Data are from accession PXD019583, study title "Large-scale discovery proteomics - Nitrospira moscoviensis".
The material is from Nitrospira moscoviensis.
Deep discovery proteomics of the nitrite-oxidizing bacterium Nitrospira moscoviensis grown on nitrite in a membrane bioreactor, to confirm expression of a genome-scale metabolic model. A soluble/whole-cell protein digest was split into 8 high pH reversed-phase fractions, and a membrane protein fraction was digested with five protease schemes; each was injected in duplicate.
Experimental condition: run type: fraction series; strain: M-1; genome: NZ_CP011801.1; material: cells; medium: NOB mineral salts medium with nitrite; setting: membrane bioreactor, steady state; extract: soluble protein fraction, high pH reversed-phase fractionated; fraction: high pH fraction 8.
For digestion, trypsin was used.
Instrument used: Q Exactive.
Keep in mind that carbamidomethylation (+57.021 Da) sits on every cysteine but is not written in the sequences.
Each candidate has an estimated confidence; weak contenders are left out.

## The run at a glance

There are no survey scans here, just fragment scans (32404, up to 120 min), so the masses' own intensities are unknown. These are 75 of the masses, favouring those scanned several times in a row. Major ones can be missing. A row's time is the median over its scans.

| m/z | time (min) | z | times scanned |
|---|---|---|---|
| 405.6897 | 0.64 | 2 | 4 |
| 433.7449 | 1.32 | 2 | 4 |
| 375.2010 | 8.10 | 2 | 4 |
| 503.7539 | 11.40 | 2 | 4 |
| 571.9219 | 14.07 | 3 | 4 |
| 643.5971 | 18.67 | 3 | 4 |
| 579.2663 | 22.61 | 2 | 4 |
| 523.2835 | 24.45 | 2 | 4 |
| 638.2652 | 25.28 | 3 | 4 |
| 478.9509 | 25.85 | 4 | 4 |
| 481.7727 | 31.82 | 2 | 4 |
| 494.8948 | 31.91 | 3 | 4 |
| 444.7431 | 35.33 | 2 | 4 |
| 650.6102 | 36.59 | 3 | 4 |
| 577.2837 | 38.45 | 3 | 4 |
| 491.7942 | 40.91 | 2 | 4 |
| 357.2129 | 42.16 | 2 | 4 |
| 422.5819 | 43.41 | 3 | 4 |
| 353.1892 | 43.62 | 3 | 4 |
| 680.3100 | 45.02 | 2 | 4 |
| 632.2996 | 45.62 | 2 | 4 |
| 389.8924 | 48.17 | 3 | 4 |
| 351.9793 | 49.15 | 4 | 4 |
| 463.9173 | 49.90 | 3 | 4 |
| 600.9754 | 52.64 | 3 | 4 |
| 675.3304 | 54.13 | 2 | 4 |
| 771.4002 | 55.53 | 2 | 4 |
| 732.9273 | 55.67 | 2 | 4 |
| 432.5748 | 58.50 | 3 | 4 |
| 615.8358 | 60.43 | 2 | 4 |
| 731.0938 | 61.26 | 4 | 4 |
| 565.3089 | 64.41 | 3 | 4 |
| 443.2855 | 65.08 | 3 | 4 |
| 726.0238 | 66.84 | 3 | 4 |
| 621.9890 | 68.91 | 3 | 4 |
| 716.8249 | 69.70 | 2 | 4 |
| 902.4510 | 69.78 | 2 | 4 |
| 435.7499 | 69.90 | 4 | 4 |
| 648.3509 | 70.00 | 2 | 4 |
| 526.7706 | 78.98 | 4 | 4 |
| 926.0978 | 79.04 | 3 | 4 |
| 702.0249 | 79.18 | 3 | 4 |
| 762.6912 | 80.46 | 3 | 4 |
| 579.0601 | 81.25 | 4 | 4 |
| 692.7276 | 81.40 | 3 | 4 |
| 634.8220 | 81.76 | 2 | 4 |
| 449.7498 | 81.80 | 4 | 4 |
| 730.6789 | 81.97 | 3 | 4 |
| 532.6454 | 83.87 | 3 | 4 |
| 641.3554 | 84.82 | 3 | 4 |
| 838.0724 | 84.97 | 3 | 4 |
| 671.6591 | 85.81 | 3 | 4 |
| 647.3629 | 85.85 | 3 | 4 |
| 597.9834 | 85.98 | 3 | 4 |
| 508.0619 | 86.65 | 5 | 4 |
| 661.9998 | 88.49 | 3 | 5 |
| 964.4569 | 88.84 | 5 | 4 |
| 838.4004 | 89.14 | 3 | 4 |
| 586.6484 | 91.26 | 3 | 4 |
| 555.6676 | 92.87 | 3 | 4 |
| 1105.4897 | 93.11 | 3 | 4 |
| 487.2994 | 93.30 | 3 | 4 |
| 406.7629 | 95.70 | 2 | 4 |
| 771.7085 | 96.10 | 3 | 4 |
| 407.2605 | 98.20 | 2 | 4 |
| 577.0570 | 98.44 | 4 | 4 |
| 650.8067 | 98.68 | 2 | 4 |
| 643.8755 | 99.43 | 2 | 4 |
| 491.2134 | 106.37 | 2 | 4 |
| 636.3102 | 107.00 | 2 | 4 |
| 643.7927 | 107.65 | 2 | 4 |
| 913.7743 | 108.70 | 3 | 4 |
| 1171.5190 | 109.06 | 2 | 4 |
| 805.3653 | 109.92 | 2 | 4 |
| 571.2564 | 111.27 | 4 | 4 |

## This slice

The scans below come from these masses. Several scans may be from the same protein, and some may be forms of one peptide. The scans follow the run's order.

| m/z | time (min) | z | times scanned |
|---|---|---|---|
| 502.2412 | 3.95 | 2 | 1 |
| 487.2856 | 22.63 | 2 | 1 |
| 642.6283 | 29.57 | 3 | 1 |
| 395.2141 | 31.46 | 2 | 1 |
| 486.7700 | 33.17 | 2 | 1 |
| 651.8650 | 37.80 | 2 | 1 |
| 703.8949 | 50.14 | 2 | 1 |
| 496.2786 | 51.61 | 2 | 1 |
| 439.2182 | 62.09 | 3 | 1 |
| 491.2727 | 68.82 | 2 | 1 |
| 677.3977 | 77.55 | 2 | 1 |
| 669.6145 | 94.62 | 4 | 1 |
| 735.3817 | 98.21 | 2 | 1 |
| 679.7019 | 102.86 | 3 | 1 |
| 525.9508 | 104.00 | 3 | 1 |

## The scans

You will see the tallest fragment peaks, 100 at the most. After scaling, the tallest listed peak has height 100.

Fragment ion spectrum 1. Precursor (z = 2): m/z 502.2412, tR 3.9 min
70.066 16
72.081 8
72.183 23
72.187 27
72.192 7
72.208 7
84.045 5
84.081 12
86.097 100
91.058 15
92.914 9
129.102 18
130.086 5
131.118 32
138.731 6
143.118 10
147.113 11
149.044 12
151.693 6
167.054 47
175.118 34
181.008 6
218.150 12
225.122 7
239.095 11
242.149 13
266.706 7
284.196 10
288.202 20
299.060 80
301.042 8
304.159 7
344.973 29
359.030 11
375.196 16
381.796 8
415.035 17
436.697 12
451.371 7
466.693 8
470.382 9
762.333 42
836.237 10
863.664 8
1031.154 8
What each peak is: y1+ = 175.118; y2+ = 304.159; y3+ = 375.196; y7+ = 762.333; b2+ = 242.149; y8-H2O++ = 436.697; b2-NH3+ = 225.122; imm(L/I) = 86.097
Best hit: LQSGQDAER 99%
From: Sigma-54 dependent transcriptional regulator (atoC, A0A0K2GEN3)

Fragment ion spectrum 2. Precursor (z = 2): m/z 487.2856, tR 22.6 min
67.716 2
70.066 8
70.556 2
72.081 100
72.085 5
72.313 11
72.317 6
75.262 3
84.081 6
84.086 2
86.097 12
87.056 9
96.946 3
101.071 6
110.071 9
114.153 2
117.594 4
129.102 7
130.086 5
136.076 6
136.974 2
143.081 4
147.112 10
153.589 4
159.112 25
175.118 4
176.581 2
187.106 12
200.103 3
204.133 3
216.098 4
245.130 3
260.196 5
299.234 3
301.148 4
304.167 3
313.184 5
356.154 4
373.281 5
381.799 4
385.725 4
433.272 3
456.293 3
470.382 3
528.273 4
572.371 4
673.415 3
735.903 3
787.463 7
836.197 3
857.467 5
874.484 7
What each peak is: y1+ = 147.112; y2+ = 260.196; y3+ = 373.281; y5+ = 572.371; y6+ = 673.415; y7+ = 787.463; y8+ = 874.484; b2+ = 187.106; b3+ = 301.148; y1-H2O+ = 129.102; y1-NH3+ = 130.086; y7-NH3++ = 385.725; y8-NH3+ = 857.467; a2+ = 159.112; internal AQ = 200.103; internal NT = 216.098; internal AQL = 313.184; imm(V) = 72.081; imm(K-NH3) = 84.081; imm(L/I) = 86.097; imm(N) = 87.056; imm(Q) = 101.071
Best hit: VSNTAQLLK 99%
From: Transcriptional regulator, LuxR family (NITMOv2_4457, A0A0K2GIR6)

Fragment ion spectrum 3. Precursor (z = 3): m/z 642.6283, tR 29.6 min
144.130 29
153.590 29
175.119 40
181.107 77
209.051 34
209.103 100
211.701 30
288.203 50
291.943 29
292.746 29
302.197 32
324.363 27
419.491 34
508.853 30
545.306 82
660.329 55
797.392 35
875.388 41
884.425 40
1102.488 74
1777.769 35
What each peak is: y1+ = 175.119; y2+ = 288.203; y5+ = 545.306; y6+ = 660.329; y7+ = 797.392; y8+ = 884.425; y10+ = 1102.488; b2+ = 209.103; a2+ = 181.107
Best hit: HAGTGEATVSMSHDAGELR 90%
From: Nitrogen regulation protein B (NITMOv2_3261, A0A0K2GFC7)

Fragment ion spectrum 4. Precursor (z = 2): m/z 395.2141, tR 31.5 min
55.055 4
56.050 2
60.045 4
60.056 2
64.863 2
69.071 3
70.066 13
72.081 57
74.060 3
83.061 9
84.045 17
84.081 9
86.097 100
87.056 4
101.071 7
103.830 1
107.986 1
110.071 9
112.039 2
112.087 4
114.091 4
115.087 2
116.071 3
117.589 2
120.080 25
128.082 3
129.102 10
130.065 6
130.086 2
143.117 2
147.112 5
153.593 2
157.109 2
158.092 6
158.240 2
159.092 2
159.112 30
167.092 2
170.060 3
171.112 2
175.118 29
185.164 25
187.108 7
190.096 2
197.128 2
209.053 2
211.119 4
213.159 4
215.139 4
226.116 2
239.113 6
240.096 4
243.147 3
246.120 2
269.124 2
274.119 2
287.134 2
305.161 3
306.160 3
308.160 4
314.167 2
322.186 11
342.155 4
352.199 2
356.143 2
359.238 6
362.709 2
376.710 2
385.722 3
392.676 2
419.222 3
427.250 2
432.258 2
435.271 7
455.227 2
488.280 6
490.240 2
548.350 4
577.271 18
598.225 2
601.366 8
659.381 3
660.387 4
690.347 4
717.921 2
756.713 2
What each peak is: y1+ = 175.118; y2+ = 322.186; y6+ = 690.347; b3+ = 314.167; y1-H2O+ = 157.109; y1-NH3+ = 158.092; y2-NH3+ = 305.161; imm(P) = 70.066; imm(V) = 72.081; imm(R-NH3) = 112.087; imm(F) = 120.080
Best hit: VVDGPFR 35%
From: Deoxyribodipyrimidine photo-lyase (phrA, A0A0K2G6U9), if the peptide is right

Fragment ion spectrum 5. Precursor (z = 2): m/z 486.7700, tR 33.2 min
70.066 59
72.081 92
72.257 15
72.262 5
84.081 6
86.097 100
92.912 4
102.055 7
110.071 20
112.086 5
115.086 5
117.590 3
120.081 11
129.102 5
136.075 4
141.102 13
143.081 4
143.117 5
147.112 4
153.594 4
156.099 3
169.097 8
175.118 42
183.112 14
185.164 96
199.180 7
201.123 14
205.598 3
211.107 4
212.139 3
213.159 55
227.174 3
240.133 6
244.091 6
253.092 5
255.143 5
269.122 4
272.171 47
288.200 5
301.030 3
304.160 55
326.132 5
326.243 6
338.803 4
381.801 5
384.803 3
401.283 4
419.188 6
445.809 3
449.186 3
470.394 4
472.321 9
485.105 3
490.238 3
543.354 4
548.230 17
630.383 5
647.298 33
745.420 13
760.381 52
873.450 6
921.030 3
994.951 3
What each peak is: y1+ = 175.118; y2+ = 304.160; y3+ = 419.188; y4+ = 548.230; y5+ = 647.298; y6+ = 760.381; b2+ = 213.159; b3+ = 326.243; a2+ = 185.164; internal LL-CO = 199.180; internal LL = 227.174; imm(V) = 72.081; imm(L/I) = 86.097; imm(E) = 102.055; imm(R-NH3) = 112.086
Best hit: VLLVEDER 99%
From: Sigma-54 dependent transcriptional regulator (atoC, A0A0K2GEN3)

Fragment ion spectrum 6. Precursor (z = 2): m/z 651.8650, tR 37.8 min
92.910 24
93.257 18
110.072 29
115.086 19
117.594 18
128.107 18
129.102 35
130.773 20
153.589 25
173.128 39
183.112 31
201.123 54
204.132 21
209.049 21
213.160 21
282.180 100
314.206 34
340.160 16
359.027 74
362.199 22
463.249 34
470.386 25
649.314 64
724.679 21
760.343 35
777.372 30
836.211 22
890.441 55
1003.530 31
What each peak is: y2+ = 204.132; y4+ = 362.199; y5+ = 463.249; y7+ = 649.314; y8+ = 777.372; y9+ = 890.441; y10+ = 1003.530; b2+ = 201.123; y1-H2O+ = 129.102; y8-NH3+ = 760.343; b2-H2O+ = 183.112; b3-H2O+ = 282.180; a2+ = 173.128; internal VL = 213.160; internal TVL = 314.206
Best hit: VTVLLQGETGTGK 99%
From: Sigma-54 dependent transcriptional regulator (atoC, A0A0K2GEN3)

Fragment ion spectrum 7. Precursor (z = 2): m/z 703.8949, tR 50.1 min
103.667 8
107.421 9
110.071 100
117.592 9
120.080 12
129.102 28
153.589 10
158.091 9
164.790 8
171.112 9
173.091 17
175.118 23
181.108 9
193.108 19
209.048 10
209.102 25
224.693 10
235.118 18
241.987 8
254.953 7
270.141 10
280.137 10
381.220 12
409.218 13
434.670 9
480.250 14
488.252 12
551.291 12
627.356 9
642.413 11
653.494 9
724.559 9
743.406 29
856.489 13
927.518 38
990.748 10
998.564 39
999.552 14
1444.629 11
What each peak is: y1+ = 175.118; y5+ = 488.252; y8+ = 743.406; y9+ = 856.489; y10+ = 927.518; y11+ = 998.564; b2+ = 173.091; b4+ = 409.218; b5+ = 480.250; b6+ = 551.291; y1-NH3+ = 158.091; a4+ = 381.220; internal AV = 171.112; internal HA-CO = 181.108; internal HA = 209.102; internal HAA = 280.137; imm(H) = 110.071
Best hit: TAVHAALAALAQGGR 99%
From: Deoxyribodipyrimidine photo-lyase (phrA, A0A0K2G6U9)

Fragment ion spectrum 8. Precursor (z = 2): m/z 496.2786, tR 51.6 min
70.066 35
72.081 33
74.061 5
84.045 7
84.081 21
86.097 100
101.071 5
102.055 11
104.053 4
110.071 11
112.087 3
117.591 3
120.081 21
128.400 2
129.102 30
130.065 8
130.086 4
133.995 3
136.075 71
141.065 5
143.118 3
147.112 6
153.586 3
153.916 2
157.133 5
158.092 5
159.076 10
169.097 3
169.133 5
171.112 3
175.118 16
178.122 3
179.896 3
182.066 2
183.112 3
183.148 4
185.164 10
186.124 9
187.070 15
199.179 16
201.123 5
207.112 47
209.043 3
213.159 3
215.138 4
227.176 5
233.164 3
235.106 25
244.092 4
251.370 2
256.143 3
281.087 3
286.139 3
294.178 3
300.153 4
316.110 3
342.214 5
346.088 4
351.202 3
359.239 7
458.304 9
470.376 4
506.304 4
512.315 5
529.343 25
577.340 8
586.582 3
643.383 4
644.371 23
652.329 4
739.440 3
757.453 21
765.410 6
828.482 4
What each peak is: y1+ = 175.118; y3+ = 359.239; y4+ = 458.304; y5+ = 529.343; y6+ = 644.371; y7+ = 757.453; y8+ = 828.482; b2+ = 235.106; y1-NH3+ = 158.092; y3-NH3+ = 342.214; y5-NH3+ = 512.315; y7-H2O+ = 739.440; a2+ = 207.112; internal AV-CO = 143.118; internal DA-CO = 159.076; internal AV = 171.112; internal VI-CO = 185.164; internal DA = 187.070; internal VI = 213.159; internal DAV = 286.139; internal ALD = 300.153; imm(V) = 72.081; imm(L/I) = 86.097; imm(R-NH3) = 112.087; imm(Y) = 136.075
Best hit: YALDAVIAR 99%
From: Sigma-54 dependent transcriptional regulator (atoC, A0A0K2GEN3)

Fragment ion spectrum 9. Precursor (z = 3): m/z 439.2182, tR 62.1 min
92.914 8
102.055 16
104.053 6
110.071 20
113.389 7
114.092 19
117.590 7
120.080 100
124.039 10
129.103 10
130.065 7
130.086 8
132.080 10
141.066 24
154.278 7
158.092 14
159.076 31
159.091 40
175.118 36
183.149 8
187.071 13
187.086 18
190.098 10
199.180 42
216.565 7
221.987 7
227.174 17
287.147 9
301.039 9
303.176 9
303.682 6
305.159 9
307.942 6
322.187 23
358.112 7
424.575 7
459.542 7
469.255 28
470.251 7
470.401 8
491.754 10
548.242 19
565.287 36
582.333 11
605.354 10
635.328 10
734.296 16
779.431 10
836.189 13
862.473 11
What each peak is: y1+ = 175.118; y2+ = 322.187; y3+ = 469.255; y4+ = 582.333; y7++ = 491.754; y8++ = 565.287; b2+ = 187.071; b6+ = 734.296; y1-NH3+ = 158.092; y2-NH3+ = 305.159; a2+ = 159.076; internal FRED = 548.242; imm(E) = 102.055; imm(F) = 120.080
Best hit: GEFREDLFFR 99%
From: Sigma-54 dependent transcriptional regulator (atoC, A0A0K2GEN3)

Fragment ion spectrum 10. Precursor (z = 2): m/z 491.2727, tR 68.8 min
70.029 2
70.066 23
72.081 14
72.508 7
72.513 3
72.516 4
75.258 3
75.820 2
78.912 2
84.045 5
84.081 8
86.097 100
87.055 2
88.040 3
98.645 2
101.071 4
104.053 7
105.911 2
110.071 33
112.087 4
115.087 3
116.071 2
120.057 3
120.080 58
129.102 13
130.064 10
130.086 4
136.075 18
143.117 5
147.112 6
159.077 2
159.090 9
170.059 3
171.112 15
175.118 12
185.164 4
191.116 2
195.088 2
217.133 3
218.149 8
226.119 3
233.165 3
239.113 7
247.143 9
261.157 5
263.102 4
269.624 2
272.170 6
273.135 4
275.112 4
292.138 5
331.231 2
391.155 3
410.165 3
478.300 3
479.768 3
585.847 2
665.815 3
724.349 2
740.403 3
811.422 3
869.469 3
What each peak is: y1+ = 147.112; y2+ = 218.149; y3+ = 331.231; y4+ = 478.300; b2+ = 171.112; y1-H2O+ = 129.102; y1-NH3+ = 130.086; a2+ = 143.117; internal FI-CO = 233.165; internal FI = 261.157; internal FD = 263.102; imm(K-NH3) = 84.081; imm(L/I) = 86.097; imm(D) = 88.040; imm(F) = 120.080
Best hit: LGAFDFIAK 99%
From: Sigma-54 dependent transcriptional regulator (atoC, A0A0K2GEN3)

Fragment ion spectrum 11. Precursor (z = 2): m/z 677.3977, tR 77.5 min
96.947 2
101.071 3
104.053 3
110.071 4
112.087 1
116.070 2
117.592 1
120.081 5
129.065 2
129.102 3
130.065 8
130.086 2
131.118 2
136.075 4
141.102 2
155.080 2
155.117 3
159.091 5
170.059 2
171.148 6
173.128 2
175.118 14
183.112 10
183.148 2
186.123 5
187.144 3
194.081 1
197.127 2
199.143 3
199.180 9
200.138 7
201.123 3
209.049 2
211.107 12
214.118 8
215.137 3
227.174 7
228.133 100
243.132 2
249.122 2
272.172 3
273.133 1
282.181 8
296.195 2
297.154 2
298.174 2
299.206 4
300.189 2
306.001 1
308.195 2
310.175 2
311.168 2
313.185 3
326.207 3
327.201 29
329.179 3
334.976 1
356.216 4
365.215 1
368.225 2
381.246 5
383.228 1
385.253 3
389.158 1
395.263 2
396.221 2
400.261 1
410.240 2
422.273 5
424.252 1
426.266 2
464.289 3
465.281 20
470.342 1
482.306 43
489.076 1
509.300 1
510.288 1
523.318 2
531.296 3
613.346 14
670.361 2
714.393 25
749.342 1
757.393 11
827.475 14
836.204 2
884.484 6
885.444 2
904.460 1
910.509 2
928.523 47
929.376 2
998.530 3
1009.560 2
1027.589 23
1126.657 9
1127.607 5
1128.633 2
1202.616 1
What each peak is: y1+ = 175.118; y3+ = 385.253; y4+ = 482.306; y5+ = 613.346; y6+ = 714.393; y7+ = 827.475; y8+ = 928.523; y9+ = 1027.589; y10+ = 1126.657; b2+ = 228.133; b3+ = 327.201; b4+ = 426.266; y3-NH3+ = 368.225; y4-NH3+ = 465.281; y8-H2O+ = 910.509; b2-NH3+ = 211.107; b3-NH3+ = 310.175; b5-NH3+ = 510.288; a2+ = 200.138; a3+ = 299.206; internal VV-CO = 171.148; internal VT-CO = 173.128; internal VT-H2O = 183.112; internal NV-CO = 186.123; internal TL-CO = 187.144; internal TL-H2O = 197.127; internal VV = 199.143; internal VT = 201.123; internal NV = 214.118; internal TL = 215.137; internal VVT-H2O = 282.181; internal VVT = 300.189; internal PPL = 308.195; internal NVV = 313.185; imm(M) = 104.053; imm(R-NH3) = 112.087
Best hit: LNVVTLTMPPLR 99%
From: Sigma-54 dependent transcriptional regulator (atoC, A0A0K2GEN3)

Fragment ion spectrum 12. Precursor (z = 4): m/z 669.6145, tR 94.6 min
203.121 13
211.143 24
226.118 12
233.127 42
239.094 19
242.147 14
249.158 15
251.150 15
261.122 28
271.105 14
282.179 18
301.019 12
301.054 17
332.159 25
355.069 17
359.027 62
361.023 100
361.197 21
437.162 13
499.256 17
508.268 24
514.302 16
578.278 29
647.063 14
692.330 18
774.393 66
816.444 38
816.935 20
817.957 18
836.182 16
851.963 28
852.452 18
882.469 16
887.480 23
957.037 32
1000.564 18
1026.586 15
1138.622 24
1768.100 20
What each peak is: none made
Best hit: no peptide assigned

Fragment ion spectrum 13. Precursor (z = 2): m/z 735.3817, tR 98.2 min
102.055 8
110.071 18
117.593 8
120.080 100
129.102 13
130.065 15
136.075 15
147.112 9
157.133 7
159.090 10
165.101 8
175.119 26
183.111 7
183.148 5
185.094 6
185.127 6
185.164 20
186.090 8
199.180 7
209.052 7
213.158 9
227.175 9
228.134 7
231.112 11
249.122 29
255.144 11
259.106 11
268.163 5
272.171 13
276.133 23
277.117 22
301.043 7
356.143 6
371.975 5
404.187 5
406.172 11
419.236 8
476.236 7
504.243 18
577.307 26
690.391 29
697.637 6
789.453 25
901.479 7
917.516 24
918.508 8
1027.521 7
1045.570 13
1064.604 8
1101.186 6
What each peak is: y1+ = 175.119; y2+ = 272.171; y3+ = 419.236; y5+ = 577.307; y6+ = 690.391; y7+ = 789.453; y8+ = 917.516; y9+ = 1045.570; b2+ = 277.117; y2-NH3+ = 255.144; b2-H2O+ = 259.106; b3-H2O+ = 406.172; a1+ = 102.055; a2+ = 249.122; internal VL-CO = 185.164; internal VL = 213.158; internal QV = 228.134; internal FQ = 276.133; imm(F) = 120.080
Best hit: EFFQQVLSAFPR selected as M+1 99%
From: Deoxyribodipyrimidine photo-lyase (phrA, A0A0K2G6U9)

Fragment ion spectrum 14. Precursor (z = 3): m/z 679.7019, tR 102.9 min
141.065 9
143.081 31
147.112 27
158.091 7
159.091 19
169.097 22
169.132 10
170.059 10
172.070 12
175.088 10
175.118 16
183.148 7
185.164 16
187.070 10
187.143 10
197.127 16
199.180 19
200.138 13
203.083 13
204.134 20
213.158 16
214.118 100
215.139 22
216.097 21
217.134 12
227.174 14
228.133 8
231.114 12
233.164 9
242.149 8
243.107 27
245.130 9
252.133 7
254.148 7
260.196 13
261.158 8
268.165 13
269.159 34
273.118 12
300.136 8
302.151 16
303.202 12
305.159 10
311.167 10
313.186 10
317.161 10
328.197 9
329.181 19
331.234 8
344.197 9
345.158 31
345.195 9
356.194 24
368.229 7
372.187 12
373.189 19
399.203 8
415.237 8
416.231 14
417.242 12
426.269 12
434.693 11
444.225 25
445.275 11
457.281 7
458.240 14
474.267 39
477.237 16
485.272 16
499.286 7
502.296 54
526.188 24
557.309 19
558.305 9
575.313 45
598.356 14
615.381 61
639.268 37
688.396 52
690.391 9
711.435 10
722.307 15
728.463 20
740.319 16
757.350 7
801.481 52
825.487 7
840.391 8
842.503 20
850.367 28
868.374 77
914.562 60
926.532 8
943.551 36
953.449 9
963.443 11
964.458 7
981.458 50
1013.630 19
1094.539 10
What each peak is: y1+ = 147.112; y2+ = 260.196; y3+ = 331.234; y4+ = 445.275; y5+ = 502.296; y6+ = 615.381; y7+ = 728.463; y8+ = 842.503; y9+ = 943.551; b2+ = 187.070; b5+ = 526.188; b6+ = 639.268; b7+ = 740.319; b8+ = 868.374; b8++ = 434.693; b9+ = 981.458; b10+ = 1094.539; y5-NH3+ = 485.272; y6-NH3+ = 598.356; y7-NH3+ = 711.435; y8-NH3+ = 825.487; y9-NH3+ = 926.532; b7-H2O+ = 722.307; b8-H2O+ = 850.367; b9-H2O+ = 963.443; internal GNA = 243.107; internal LTN-H2O = 311.167; internal LTN = 329.181; internal IGNA = 356.194
Best hit: ADSDHLTQILTNLIGNAIK 99%
From: histidine kinase (NITMOv2_1865, A0A0K2GBF4)
Further peaks fit a co-eluting peptide: AAAMVLIITGNVGK [z=2] - b2+ = 143.081; y2+ = 204.134; b3+ = 214.118; y3+ = 303.202; b4+ = 345.158; y4+ = 417.242; b5+ = 444.225; y5+ = 474.267; b6+ = 557.309; y6+ = 575.313; y7+ = 688.396; y8+ = 801.481; y9+ = 914.562; y10+ = 1013.630

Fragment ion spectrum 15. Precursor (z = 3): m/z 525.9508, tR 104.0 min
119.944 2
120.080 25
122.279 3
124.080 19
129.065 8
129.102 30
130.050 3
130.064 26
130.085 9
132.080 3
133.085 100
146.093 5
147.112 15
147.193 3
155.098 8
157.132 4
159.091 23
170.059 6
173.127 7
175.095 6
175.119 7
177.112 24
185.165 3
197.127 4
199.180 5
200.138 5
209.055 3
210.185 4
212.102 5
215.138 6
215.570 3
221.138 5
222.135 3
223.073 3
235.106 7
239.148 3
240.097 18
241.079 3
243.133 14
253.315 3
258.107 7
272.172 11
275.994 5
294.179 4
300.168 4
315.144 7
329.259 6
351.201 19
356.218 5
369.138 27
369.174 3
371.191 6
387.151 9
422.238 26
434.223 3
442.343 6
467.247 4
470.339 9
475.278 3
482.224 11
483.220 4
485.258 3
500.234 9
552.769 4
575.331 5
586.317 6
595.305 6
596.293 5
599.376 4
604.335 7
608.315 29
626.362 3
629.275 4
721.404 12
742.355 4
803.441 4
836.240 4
What each peak is: y1+ = 147.112; y2+ = 294.179; y3+ = 351.201; y4+ = 422.238; y5+ = 608.315; y6+ = 721.404; b2+ = 258.107; b3+ = 387.151; b4+ = 500.234; b6+ = 742.355; y1-H2O+ = 129.102; y1-NH3+ = 130.085; b2-H2O+ = 240.097; b2-NH3+ = 241.079; b3-H2O+ = 369.138; b4-H2O+ = 482.224; b5-H2O+ = 595.305; b5-NH3+ = 596.293; internal WAG = 315.144; internal EIL = 356.218; internal QEI = 371.191; internal EILE = 485.258; imm(F) = 120.080; imm(W) = 159.091
Best hit: EQEILELIWAGFK 99%
From: Transcriptional regulator, LuxR family (NITMOv2_4457, A0A0K2GIR6)

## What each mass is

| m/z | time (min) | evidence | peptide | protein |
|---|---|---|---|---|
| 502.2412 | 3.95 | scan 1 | LQSGQDAER | atoC |
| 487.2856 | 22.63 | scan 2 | VSNTAQLLK | Transcriptional regulator, LuxR family (A0A0K2GIR6) |
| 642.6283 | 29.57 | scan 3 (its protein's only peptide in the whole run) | HAGTGEATVSMSHDAGELR | Nitrogen regulation protein B (A0A0K2GFC7) (rests on one peptide) |
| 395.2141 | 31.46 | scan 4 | VVDGPFR (only a guess) | phrA, if the peptide is right |
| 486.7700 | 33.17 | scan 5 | VLLVEDER | atoC |
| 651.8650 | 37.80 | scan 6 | VTVLLQGETGTGK | atoC |
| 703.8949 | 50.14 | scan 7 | TAVHAALAALAQGGR | phrA |
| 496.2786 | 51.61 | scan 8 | YALDAVIAR | atoC |
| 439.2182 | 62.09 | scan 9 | GEFREDLFFR | atoC |
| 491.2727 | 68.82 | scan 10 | LGAFDFIAK | atoC |
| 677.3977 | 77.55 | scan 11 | LNVVTLTMPPLR | atoC |
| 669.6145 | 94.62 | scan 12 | unknown | - |
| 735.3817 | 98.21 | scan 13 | EFFQQVLSAFPR selected as M+1 | phrA |
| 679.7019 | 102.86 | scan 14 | ADSDHLTQILTNLIGNAIK | histidine kinase (A0A0K2GBF4) |
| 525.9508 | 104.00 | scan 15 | EQEILELIWAGFK | Transcriptional regulator, LuxR family (A0A0K2GIR6) |

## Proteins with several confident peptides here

- Scans 1, 5, 6, 8, 9, 10 and 11: 7 peptides of Sigma-54 dependent transcriptional regulator (atoC, A0A0K2GEN3). These scans cover residues 5-12, 95-103, 129-146, 166-178 and 295-316 of its 470 residues.
- Scans 2 and 15: 2 peptides of Transcriptional regulator, LuxR family (NITMOv2_4457, A0A0K2GIR6). These scans cover residues 33-45 and 73-81 of its 92 residues.
- Scans 7 and 13: 2 peptides of Deoxyribodipyrimidine photo-lyase (phrA, A0A0K2G6U9). These scans cover residues 251-265 and 282-293 of its 480 residues. Scan 4 may belong here too.